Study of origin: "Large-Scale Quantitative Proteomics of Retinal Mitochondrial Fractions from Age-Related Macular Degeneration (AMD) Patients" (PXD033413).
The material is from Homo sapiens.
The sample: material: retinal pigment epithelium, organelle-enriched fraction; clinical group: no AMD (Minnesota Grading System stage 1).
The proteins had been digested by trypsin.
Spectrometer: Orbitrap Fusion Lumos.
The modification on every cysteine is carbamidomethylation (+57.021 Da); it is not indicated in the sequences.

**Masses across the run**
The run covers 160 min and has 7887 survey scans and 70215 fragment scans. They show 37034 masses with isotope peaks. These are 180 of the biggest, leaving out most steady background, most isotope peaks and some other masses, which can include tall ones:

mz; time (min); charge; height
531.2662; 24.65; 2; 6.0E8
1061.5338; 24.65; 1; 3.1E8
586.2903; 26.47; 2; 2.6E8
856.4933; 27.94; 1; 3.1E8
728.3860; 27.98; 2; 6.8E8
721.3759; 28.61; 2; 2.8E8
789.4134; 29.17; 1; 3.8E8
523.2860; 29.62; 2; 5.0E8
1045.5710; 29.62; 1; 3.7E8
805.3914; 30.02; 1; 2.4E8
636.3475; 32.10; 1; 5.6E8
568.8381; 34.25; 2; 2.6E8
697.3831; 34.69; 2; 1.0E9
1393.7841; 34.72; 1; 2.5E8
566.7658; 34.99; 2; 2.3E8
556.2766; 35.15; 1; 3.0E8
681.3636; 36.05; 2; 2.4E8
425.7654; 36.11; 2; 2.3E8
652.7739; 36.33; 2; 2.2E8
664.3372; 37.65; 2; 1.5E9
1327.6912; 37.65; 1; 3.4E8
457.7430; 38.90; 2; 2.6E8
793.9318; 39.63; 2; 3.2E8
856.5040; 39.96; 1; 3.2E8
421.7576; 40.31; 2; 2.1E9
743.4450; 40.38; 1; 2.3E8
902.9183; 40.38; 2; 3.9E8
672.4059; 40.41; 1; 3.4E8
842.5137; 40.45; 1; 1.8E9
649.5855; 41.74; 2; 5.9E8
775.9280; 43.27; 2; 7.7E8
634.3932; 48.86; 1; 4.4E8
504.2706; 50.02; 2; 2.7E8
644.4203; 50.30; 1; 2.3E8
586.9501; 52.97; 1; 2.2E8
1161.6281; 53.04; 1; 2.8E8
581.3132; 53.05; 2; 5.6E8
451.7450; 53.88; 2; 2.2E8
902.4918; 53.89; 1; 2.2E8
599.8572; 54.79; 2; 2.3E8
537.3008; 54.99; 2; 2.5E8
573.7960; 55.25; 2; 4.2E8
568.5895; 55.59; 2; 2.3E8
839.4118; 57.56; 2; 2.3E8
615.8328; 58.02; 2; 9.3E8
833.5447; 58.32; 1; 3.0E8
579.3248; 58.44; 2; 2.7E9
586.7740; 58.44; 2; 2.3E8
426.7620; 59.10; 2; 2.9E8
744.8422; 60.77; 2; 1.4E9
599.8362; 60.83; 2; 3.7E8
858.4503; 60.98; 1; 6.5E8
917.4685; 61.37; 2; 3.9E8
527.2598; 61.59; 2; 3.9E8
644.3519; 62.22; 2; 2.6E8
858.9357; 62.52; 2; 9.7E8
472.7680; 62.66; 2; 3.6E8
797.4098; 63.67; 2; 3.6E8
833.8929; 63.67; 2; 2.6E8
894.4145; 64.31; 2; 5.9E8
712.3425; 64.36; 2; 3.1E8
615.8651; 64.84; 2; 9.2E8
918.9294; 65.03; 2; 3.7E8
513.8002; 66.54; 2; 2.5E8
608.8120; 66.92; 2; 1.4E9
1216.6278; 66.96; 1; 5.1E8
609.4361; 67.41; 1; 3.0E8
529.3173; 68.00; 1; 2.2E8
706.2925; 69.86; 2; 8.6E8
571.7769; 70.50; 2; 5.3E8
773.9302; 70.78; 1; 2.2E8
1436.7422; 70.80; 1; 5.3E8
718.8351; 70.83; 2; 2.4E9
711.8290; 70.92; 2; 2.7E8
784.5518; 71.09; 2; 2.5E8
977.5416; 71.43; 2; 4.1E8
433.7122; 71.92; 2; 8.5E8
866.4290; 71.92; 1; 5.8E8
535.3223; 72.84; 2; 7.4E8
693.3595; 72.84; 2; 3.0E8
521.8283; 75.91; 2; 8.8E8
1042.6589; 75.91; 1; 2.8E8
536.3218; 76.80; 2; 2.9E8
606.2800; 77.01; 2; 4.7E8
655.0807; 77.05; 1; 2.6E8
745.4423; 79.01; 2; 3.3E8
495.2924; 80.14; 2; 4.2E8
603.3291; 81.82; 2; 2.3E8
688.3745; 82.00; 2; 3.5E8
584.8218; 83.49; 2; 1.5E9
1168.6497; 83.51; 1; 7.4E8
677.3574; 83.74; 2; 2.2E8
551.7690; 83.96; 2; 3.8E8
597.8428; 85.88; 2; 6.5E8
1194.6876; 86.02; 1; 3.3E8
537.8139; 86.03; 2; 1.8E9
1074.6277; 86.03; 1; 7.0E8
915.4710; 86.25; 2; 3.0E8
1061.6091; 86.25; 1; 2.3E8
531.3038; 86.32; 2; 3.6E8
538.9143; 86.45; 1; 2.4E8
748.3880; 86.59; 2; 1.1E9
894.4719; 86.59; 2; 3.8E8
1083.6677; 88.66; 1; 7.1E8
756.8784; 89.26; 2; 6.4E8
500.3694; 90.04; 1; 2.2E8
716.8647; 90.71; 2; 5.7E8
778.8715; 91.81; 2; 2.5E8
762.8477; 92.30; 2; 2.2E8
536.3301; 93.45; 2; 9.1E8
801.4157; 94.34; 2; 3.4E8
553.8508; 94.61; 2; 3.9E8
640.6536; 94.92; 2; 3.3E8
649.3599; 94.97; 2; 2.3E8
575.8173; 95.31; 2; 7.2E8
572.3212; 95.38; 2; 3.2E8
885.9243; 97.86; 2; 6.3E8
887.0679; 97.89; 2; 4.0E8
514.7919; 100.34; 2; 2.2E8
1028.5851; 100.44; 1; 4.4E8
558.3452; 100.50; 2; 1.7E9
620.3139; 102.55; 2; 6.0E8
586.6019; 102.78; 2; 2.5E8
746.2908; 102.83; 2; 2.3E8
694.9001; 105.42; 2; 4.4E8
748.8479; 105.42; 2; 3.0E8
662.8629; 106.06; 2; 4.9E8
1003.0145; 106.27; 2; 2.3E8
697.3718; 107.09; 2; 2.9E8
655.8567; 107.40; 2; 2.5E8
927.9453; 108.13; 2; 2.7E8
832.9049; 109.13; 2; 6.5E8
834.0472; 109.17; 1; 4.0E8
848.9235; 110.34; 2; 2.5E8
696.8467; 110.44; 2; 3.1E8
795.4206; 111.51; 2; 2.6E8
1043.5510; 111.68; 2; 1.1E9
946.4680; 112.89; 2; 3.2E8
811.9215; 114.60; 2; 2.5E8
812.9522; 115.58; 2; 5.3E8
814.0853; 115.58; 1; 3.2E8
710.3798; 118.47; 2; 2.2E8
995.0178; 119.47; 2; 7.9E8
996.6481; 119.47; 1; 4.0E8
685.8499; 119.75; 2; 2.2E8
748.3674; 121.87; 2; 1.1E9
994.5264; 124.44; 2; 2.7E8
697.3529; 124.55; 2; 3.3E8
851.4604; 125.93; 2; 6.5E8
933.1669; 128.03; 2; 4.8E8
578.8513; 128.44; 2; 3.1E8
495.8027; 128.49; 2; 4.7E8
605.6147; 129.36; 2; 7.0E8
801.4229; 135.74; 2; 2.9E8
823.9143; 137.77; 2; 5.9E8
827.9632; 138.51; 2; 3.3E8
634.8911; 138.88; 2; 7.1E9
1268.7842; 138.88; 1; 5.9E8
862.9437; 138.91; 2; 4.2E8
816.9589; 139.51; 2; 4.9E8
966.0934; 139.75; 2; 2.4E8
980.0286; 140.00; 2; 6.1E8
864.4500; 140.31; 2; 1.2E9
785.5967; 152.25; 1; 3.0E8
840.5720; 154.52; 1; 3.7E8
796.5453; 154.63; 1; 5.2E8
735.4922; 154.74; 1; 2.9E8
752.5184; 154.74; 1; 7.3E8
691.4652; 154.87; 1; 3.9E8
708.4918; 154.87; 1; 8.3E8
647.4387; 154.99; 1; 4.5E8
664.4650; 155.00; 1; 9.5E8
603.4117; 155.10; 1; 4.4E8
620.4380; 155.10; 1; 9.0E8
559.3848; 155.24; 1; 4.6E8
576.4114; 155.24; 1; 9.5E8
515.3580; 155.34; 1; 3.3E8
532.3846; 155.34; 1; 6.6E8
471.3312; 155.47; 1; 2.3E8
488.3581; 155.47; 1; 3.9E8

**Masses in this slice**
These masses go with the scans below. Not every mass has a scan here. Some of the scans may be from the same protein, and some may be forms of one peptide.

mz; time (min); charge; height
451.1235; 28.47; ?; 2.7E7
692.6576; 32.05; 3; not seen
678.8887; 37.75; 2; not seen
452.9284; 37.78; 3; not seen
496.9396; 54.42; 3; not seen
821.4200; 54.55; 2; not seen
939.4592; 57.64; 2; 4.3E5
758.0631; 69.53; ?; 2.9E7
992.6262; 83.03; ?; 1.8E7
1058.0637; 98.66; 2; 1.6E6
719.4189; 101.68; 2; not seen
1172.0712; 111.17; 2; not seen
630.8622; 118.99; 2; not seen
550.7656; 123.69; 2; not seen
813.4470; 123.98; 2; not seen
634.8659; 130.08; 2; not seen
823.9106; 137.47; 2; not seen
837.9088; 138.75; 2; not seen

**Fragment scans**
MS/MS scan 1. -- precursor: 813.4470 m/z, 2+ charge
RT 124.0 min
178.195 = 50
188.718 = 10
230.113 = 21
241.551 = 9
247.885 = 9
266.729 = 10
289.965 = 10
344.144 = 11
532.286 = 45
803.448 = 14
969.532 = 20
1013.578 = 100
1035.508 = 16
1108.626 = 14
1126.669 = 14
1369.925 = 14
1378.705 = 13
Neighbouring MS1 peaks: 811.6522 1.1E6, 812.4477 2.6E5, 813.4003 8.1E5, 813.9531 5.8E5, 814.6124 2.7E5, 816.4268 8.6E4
Peptide matches:
* VGLDDLPLTAVPPYR	90%
Protein: Tetratricopeptide repeat protein 7B (TTC7B, Q86TV6)
Peaks accounted for: internal-LDD at 344.14 | y4 at 532.29 | y7 at 803.45 | y9 at 1013.58 | y10 at 1126.67

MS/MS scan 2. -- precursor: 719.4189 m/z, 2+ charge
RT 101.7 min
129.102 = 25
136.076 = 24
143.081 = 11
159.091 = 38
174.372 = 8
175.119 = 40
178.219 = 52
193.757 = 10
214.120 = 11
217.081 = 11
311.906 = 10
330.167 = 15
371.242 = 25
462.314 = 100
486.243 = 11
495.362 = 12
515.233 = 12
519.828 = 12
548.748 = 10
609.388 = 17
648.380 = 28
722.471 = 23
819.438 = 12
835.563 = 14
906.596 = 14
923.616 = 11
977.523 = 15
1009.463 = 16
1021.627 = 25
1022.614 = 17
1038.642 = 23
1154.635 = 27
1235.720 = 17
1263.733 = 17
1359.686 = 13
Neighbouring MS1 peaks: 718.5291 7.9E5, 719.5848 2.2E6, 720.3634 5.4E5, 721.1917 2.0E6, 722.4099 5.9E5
Peptide matches:
* AAAWDALIVRPVR	99%
Protein: ADP-dependent glucokinase (ADPGK, Q9BRR6)
Peaks accounted for: b2 at 143.08 | immonium W at 159.09 | y1 at 175.12 | b3 at 214.12 | y3 at 371.24 | y8++ at 462.31 | b5 at 515.23 | y9++ at 519.83 | y5-NH3 at 609.39 | y11++ at 648.38 | y6-NH3 at 722.47 | y7-NH3 at 835.56 | y8-NH3 at 906.60 | y8 at 923.62 | y9-NH3 at 1021.63 | y9 at 1038.64 | b12 at 1263.73

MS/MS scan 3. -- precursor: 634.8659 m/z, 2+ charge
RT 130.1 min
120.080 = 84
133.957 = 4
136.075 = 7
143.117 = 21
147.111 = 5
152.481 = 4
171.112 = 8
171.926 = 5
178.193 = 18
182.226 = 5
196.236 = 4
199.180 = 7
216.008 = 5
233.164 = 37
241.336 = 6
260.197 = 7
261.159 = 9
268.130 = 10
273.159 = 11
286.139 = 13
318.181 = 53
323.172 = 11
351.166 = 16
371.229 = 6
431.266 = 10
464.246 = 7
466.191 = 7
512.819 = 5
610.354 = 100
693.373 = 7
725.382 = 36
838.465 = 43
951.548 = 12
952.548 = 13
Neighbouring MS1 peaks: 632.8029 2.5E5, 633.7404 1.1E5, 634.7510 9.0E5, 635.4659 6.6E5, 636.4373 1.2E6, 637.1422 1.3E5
Peptide matches:
* GLFIIDPN[Ammonia-loss]GVIK	70%
Protein: Thioredoxin-dependent peroxide reductase, mitochondrial (PRDX3, P30048), if the peptide is right
Peaks accounted for: immonium F at 120.08 | a2 at 143.12 | y1 at 147.11 | b2 at 171.11 | internal-LF-CO at 233.16 | y2 at 260.20 | internal-LF at 261.16 | b3 at 318.18 | internal-PN[Ammonia-loss]GV at 351.17 | b4 at 431.27 | internal-PN[Ammonia-loss]GVI at 464.25 | y6 at 610.35 | y7 at 725.38 | y8 at 838.47 | y9 at 951.55 | y9 13C at 952.55

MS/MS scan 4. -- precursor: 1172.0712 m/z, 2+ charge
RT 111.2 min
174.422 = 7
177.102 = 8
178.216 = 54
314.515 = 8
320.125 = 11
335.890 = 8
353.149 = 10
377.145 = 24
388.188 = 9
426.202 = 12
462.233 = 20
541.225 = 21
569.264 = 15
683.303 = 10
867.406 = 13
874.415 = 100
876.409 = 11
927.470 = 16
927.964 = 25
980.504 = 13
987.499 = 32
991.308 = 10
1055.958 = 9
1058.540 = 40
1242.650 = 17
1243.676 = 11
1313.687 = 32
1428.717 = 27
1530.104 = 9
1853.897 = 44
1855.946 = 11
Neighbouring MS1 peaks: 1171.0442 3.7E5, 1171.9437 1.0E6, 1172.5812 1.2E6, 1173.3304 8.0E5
Peptide matches:
* GFDGIPDNVDAALALPAHSYSGR	90%
Protein: Vitronectin (VTN, P04004)
Peaks accounted for: a2 at 177.10 | b3 at 320.13 | b4 at 377.15 | internal-PDNVD at 541.23 | y5 at 569.26 | y8 at 874.42 | y18++ at 927.47 | y18++ 13C at 927.96 | y9 at 987.50 | y10 at 1058.54 | y12 at 1242.65 | y13 at 1313.69 | y14 at 1428.72 | y18 at 1853.90

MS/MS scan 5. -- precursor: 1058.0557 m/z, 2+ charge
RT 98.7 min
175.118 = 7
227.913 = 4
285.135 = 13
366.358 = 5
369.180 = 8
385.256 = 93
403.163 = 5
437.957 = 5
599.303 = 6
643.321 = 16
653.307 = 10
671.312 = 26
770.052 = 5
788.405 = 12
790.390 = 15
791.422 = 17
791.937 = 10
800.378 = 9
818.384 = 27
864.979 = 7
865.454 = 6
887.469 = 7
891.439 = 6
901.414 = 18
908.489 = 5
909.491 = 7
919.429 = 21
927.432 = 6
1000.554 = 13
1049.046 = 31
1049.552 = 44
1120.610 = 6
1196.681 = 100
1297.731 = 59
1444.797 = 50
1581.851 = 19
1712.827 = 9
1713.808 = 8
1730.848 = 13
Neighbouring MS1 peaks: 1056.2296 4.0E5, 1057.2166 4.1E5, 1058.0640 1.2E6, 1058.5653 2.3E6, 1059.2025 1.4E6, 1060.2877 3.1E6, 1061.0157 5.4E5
Peptide matches:
* EGISFHFTPVLVCKDPIR	99%
Protein: ADP-dependent glucokinase (ADPGK, Q9BRR6)
Peaks accounted for: y1 at 175.12 | internal-FH at 285.14 | b4-H2O at 369.18 | y3 at 385.26 | a6 at 643.32 | b6-H2O at 653.31 | b6 at 671.31 | y6 at 788.41 | a7 at 790.39 | y13++ at 791.42 | b7-H2O at 800.38 | b7 at 818.38 | y14++ at 864.98 | y7 at 887.47 | a8 at 891.44 | b8-H2O at 901.41 | y15++ at 908.49 | b8 at 919.43 | y8 at 1000.55 | precursor-H2O++ at 1049.05 | precursor-NH3++ at 1049.55 | y10 at 1196.68 | y11 at 1297.73 | y12 at 1444.80 | y13 at 1581.85 | b15-H2O at 1712.83 | b15-NH3 at 1713.81 | b15 at 1730.85

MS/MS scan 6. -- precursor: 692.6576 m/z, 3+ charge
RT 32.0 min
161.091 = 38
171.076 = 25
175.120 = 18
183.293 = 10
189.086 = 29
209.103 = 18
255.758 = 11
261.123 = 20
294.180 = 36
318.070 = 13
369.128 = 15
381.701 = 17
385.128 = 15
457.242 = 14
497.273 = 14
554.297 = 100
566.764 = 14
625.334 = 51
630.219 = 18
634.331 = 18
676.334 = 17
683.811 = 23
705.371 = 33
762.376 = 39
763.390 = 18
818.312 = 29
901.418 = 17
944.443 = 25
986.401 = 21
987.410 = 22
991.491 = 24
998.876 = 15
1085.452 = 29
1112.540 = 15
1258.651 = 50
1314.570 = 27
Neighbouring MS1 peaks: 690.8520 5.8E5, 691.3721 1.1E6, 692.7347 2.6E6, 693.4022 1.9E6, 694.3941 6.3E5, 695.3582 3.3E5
Peptide matches:
* STSSSCHAPAVTQHAPYFK	99%
Protein: Thioredoxin-dependent peroxide reductase, mitochondrial (PRDX3, P30048)
Peaks accounted for: a2 at 161.09 | b2-H2O at 171.08 | b2 at 189.09 | internal-HA at 209.10 | internal-PY at 261.12 | y2 at 294.18 | y6++ at 381.70 | internal-SCH at 385.13 | y3 at 457.24 | internal-PAVTQ at 497.27 | y4 at 554.30 | y5 at 625.33 | internal-PAVTQH at 634.33 | b8 at 818.31 | y17++ at 944.44 | b10 at 986.40 | b10 13C at 987.41 | y8 at 991.49 | b11 at 1085.45 | y11 at 1258.65 | b13 at 1314.57

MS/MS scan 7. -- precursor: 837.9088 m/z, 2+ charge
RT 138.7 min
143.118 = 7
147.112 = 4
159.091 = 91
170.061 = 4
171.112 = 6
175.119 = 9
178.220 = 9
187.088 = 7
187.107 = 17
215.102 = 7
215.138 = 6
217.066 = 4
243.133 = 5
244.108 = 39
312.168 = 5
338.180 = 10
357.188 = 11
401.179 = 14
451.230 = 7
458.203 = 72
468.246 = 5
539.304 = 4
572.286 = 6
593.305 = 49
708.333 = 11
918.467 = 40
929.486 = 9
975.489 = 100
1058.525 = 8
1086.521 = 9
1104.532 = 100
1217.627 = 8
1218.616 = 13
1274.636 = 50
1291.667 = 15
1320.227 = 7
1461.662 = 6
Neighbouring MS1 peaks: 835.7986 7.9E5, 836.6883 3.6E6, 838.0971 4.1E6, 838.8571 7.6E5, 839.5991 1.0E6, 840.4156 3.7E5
Peptide matches:
* DVWGIEGPIDAAFT[Formyl]R	85%
Protein: Vitronectin (VTN, P04004)
Peaks accounted for: internal-GI-CO at 143.12 | immonium W at 159.09 | internal-GI at 171.11 | y1 at 175.12 | a2 at 187.11 | b2 at 215.10 | internal-IE-CO at 215.14 | internal-IE at 243.13 | internal-WG at 244.11 | b3 at 401.18 | y3 at 451.23 | b4 at 458.20 | internal-PIDAA at 468.25 | y5 at 593.31 | y6 at 708.33 | y8 at 918.47 | y9 at 975.49 | y10-H2O at 1086.52 | y10 at 1104.53 | y12 at 1274.64

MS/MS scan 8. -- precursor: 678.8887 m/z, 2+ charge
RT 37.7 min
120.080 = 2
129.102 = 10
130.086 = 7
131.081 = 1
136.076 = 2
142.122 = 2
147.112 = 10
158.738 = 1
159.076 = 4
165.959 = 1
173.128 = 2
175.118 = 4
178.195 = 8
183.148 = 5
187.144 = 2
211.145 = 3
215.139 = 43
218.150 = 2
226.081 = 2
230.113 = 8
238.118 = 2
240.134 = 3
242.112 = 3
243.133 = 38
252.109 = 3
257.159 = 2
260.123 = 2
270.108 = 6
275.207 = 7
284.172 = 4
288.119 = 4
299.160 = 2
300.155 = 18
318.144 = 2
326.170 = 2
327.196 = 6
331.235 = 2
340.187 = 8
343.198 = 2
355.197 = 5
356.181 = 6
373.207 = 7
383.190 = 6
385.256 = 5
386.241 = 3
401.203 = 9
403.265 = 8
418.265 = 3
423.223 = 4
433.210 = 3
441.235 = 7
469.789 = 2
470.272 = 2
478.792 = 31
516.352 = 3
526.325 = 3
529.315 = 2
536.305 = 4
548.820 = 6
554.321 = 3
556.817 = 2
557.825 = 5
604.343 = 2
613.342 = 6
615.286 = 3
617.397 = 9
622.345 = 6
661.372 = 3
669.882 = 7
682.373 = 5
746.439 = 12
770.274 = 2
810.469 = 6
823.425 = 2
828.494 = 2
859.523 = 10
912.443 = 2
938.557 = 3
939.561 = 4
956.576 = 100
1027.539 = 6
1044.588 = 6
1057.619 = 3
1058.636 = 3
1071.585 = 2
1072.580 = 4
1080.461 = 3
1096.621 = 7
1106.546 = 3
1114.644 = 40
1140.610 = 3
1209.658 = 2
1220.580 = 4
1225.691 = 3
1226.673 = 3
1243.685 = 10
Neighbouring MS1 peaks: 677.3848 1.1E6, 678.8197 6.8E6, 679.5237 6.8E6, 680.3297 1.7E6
Peptide matches:
* IEGTPLETIQKK	99%
Protein: NADH dehydrogenase [ubiquinone] 1 beta subcomplex subunit 3 (NDUFB3, O43676)
Peaks accounted for: y1-H2O at 129.10 | y1-NH3 at 130.09 | internal-GT-CO at 131.08 | y1 at 147.11 | internal-GT at 159.08 | internal-PL-CO at 183.15 | internal-PL at 211.15 | a2 at 215.14 | b2 at 243.13 | internal-QK at 257.16 | internal-EGT-H2O at 270.11 | y2 at 275.21 | internal-EGT at 288.12 | b3 at 300.16 | internal-PLE at 340.19 | internal-TIQ at 343.20 | a4 at 373.21 | b4-H2O at 383.19 | y3-H2O at 385.26 | y3-NH3 at 386.24 | b4 at 401.20 | y3 at 403.27 | internal-TPLE at 441.24 | y8-H2O++ at 469.79 | y8++ at 478.79 | y4 at 516.35 | y9++ at 529.32 | y10-H2O++ at 548.82 | internal-PLETI at 554.32 | y10++ at 557.83 | y11-H2O++ at 613.34 | y5 at 617.40 | y11++ at 622.35 | precursor-H2O++ at 669.88 | internal-PLETIQ at 682.37 | y6 at 746.44 | b8-H2O at 823.43 | y7 at 859.52 | y8-H2O at 938.56 | y8 at 956.58 | y9 at 1057.62 | y10 at 1114.64 | y11 at 1243.69

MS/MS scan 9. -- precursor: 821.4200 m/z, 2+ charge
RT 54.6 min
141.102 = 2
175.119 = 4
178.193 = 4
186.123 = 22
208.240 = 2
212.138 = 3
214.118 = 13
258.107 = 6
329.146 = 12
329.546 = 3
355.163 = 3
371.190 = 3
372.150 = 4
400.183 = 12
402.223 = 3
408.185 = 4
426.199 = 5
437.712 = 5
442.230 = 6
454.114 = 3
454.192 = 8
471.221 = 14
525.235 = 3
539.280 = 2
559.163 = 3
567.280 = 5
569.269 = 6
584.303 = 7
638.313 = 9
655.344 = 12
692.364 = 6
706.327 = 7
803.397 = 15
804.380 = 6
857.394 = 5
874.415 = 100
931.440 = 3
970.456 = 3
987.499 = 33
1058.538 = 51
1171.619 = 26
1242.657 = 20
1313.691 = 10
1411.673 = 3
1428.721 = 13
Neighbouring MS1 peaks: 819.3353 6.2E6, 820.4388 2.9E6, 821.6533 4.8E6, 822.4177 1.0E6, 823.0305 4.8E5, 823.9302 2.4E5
Against scan 4, the neutral mass is about 701.30 Da lighter. Shared peaks include that scan's y5, y8, y9, y10, y12, y13 and y14.
Peptide matches:
* NVDAALALPAHSYSGR	99%
Protein: Vitronectin (VTN, P04004)
Peaks accounted for: y1 at 175.12 | a2 at 186.12 | b2 at 214.12 | internal-DAA at 258.11 | b3 at 329.15 | internal-DAAL at 371.19 | b4 at 400.18 | y8++ at 437.71 | b5-NH3 at 454.19 | b5 at 471.22 | b6-NH3 at 567.28 | y5 at 569.27 | b6 at 584.30 | b7-NH3 at 638.31 | b7 at 655.34 | y6 at 706.33 | y8-NH3 at 857.39 | y8 at 874.42 | y9 at 987.50 | y10 at 1058.54 | y11 at 1171.62 | y12 at 1242.66 | y13 at 1313.69 | y14 at 1428.72

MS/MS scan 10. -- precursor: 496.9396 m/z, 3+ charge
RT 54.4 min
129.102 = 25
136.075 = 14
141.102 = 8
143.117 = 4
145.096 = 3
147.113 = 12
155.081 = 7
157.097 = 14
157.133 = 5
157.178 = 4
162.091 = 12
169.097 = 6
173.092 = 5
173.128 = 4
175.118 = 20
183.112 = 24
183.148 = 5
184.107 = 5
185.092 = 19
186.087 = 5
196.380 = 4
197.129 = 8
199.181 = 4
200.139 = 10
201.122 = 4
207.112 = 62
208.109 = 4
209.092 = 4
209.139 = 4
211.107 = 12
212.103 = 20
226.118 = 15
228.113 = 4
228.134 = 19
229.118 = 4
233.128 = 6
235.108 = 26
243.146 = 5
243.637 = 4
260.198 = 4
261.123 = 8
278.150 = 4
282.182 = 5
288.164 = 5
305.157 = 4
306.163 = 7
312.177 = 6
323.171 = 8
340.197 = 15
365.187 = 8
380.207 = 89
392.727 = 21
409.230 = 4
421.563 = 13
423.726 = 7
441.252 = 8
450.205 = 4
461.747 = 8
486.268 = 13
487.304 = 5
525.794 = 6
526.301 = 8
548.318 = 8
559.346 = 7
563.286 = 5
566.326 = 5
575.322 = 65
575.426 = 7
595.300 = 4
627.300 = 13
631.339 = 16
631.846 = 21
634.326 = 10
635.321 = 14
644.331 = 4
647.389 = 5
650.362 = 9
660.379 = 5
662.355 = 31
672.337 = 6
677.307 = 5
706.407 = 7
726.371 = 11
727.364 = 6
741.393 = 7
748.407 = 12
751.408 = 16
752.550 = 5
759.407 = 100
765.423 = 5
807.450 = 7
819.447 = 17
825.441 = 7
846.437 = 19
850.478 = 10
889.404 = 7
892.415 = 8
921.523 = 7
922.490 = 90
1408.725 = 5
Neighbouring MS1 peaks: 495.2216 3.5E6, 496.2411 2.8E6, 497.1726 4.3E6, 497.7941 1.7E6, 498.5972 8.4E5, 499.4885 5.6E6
Peptide matches:
* LNPNKPVVEWHR	99%
Protein: ADP-dependent glucokinase (ADPGK, Q9BRR6)
Peaks accounted for: y1 at 175.12 | a2 at 200.14 | b2-NH3 at 211.11 | b2 at 228.13 | y2 at 312.18 | y7++ at 461.75 | y8++ at 525.79 | y8++ 13C at 526.30 | y4 at 627.30 | y10++ at 631.34 | y10++ 13C at 631.85 | y5 at 726.37 | y6 at 825.44 | y7 at 922.49

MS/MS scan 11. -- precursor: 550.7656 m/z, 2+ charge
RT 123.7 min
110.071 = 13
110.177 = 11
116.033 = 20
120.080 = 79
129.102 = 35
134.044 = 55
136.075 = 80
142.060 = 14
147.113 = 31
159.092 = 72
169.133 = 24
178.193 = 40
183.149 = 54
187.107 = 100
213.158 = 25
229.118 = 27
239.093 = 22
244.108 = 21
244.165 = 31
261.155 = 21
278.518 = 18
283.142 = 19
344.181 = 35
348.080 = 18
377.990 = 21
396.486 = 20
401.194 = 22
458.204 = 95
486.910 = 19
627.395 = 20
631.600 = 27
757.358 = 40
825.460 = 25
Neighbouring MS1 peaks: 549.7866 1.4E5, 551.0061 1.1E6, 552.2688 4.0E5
Peptide matches:
* DVWGIEGPID	40%
Protein: Vitronectin (VTN, P04004), if the peptide is right
Peaks accounted for: y1-H2O at 116.03 | y1 at 134.04 | immonium W at 159.09 | a2 at 187.11 | y2-H2O at 229.12 | y3 at 344.18 | b4 at 458.20 | b7 at 757.36

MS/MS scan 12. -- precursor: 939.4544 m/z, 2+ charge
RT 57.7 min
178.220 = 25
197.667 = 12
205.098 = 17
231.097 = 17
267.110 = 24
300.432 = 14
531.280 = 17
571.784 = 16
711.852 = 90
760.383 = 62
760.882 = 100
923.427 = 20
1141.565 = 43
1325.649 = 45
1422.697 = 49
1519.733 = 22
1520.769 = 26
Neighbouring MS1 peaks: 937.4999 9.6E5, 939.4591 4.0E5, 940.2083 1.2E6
Peptide matches:
* TEQPPPSPQSSSGFLYR	90%
Protein: Bone morphogenetic protein 6 (BMP6, P22004)
Peaks accounted for: internal-GF at 205.10 | b2 at 231.10 | y13++ at 711.85 | y14++ at 760.38 | y14++ 13C at 760.88 | y10 at 1141.57 | y12 at 1325.65 | y13 at 1422.70 | y14 at 1519.73

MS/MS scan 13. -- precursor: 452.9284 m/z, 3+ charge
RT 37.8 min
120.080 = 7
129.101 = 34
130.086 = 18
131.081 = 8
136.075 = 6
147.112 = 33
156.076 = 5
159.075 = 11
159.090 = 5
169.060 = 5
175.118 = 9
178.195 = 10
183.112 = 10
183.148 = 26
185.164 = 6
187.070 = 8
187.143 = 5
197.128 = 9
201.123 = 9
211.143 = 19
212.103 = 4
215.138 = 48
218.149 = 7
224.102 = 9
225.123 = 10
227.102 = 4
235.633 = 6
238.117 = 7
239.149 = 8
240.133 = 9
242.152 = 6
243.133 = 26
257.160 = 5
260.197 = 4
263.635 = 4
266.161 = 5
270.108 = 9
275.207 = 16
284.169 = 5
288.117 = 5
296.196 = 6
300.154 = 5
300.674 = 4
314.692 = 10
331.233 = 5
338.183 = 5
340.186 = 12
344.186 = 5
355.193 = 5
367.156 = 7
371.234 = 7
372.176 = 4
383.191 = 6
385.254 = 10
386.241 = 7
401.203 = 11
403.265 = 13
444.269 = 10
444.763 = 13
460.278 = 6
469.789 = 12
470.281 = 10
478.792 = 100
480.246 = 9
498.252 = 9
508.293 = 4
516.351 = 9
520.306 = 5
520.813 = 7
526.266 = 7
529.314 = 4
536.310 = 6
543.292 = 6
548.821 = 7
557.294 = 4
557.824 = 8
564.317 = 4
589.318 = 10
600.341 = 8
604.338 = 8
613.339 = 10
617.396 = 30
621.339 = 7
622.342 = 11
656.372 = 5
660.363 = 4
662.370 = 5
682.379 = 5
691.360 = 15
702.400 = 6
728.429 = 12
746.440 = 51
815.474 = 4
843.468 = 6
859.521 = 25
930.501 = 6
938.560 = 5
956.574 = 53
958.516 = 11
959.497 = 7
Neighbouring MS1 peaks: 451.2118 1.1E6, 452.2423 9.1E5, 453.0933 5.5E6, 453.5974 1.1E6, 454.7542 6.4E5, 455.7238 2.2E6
The same neutral mass as scan 8, at another charge and at about the same time. The peaks in common include scan 8's y5, y6, y7, y8, y8++, y9++, y10++ and y11++.
Peptide matches:
* IEGTPLETIQKK	99%
Protein: NADH dehydrogenase [ubiquinone] 1 beta subcomplex subunit 3 (NDUFB3, O43676)
Peaks accounted for: y1-H2O at 129.10 | y1-NH3 at 130.09 | internal-GT-CO at 131.08 | y1 at 147.11 | internal-GT at 159.08 | internal-EG-H2O at 169.06 | internal-PL-CO at 183.15 | internal-EG at 187.07 | internal-PL at 211.14 | a2 at 215.14 | b2-H2O at 225.12 | b2 at 243.13 | internal-QK at 257.16 | internal-EGT-H2O at 270.11 | y2 at 275.21 | internal-EGT at 288.12 | b3 at 300.15 | internal-PLE at 340.19 | b4-H2O at 383.19 | y3-H2O at 385.25 | y3-NH3 at 386.24 | b4 at 401.20 | y3 at 403.27 | y8-H2O++ at 469.79 | y8-NH3++ at 470.28 | y8++ at 478.79 | b5-H2O at 480.25 | b5 at 498.25 | y4 at 516.35 | y9-H2O++ at 520.31 | y9++ at 529.31 | y10-H2O++ at 548.82 | y10++ at 557.82 | y11-H2O++ at 613.34 | y5 at 617.40 | y11++ at 622.34 | internal-PLETIQ at 682.38 | y6-H2O at 728.43 | y6 at 746.44 | y7 at 859.52 | y8-H2O at 938.56 | y8 at 956.57

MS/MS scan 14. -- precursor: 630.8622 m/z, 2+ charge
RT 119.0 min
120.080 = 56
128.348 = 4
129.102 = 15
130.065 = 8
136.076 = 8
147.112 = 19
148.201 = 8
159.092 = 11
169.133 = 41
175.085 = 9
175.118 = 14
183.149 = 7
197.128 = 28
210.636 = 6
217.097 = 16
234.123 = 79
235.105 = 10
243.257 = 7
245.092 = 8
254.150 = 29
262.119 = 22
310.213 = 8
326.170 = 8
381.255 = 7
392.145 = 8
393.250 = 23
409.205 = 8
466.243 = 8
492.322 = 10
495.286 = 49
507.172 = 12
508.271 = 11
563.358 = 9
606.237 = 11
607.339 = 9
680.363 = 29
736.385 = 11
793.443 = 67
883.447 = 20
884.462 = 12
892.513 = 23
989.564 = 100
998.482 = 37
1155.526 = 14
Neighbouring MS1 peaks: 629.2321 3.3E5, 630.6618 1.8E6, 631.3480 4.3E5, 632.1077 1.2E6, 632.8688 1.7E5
Peptide matches:
* ASLPVIATVFDK	99%
Protein: Regulator of MON1-CCZ1 complex (RMC1, Q96DM3)
Peaks accounted for: immonium F at 120.08 | y1-H2O at 129.10 | y1 at 147.11 | internal-PV-CO at 169.13 | internal-PV at 197.13 | b3-H2O at 254.15 | internal-LPV at 310.21 | y3 at 409.21 | y9++ at 495.29 | y4 at 508.27 | b6-H2O at 563.36 | y6 at 680.36 | y7 at 793.44 | y8 at 892.51 | y9 at 989.56
Likely also present: NFDFEDVFVK [z=2] - b2 at 262.12 | y3 at 393.25 | y5 at 607.34 | y6 at 736.39 | y8 at 998.48

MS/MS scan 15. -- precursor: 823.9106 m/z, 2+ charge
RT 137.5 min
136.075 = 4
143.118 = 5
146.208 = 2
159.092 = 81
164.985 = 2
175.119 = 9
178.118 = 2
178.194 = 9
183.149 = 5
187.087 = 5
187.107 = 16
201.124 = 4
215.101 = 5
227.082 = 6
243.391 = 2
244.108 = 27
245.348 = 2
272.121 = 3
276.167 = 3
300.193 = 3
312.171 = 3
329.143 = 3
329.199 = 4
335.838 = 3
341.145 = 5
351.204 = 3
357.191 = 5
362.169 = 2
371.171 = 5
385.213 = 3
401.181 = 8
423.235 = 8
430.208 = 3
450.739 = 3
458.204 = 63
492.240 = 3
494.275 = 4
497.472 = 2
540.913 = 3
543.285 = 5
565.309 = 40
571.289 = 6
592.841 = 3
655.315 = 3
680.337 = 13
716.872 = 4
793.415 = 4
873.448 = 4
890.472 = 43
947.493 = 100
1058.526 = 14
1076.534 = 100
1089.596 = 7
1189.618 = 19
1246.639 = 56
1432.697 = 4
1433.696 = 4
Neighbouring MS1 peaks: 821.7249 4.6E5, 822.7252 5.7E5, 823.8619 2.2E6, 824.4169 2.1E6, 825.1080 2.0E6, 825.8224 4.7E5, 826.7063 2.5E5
Against scan 7, this peptide measures about 28.00 Da lighter. Recurring here: that scan's b2, b3, b4 and y1. Moved by the same mass: that scan's y3 to 423.24, y5 to 565.31, y6 to 680.34, y8 to 890.47, y9 to 947.49.
Peptide matches:
* DVWGIEGPIDAAFTR	99%
Protein: Vitronectin (VTN, P04004)
Peaks accounted for: immonium W at 159.09 | y1 at 175.12 | a2 at 187.11 | b2 at 215.10 | internal-WG at 244.11 | y2 at 276.17 | internal-WGI at 357.19 | b3 at 401.18 | y3 at 423.24 | a4 at 430.21 | b4 at 458.20 | y4 at 494.28 | y5 at 565.31 | b5 at 571.29 | y6 at 680.34 | y13++ at 716.87 | y7 at 793.42 | y8-NH3 at 873.45 | y8 at 890.47 | y9 at 947.49 | y10-H2O at 1058.53 | y10 at 1076.53 | y11 at 1189.62 | y12 at 1246.64

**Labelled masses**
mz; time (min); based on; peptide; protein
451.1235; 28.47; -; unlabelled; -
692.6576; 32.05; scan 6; STSSSCHAPAVTQHAPYFK; PRDX3
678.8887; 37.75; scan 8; IEGTPLETIQKK; NDUFB3
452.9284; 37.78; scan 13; IEGTPLETIQKK; NDUFB3
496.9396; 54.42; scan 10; LNPNKPVVEWHR; ADPGK
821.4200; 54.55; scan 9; NVDAALALPAHSYSGR; VTN
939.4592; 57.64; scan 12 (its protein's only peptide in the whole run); TEQPPPSPQSSSGFLYR; BMP6 (rests on one peptide)
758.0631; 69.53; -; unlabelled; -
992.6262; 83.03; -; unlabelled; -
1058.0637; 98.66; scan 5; EGISFHFTPVLVCKDPIR; ADPGK
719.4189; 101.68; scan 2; AAAWDALIVRPVR; ADPGK
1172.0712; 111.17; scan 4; GFDGIPDNVDAALALPAHSYSGR; VTN
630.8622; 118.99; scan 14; ASLPVIATVFDK; RMC1
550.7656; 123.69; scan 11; DVWGIEGPID (only a guess); VTN, if the peptide is right
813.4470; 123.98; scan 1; VGLDDLPLTAVPPYR; TTC7B
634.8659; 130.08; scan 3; GLFIIDPN[Ammonia-loss]GVIK (uncertain); PRDX3, if the peptide is right
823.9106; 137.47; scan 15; DVWGIEGPIDAAFTR; VTN
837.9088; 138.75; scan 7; DVWGIEGPIDAAFT[Formyl]R; VTN

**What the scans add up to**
- Scans 2, 5 and 10: 3 peptides of ADP-dependent glucokinase (ADPGK, Q9BRR6). These scans cover residues 58-70 and 446-475 of its 497 residues.
- Scans 4, 7, 9 and 15: 3 peptides of Vitronectin (VTN, P04004). These scans cover residues 198-212 and 246-268 of its 478 residues. Scan 11 may belong here too.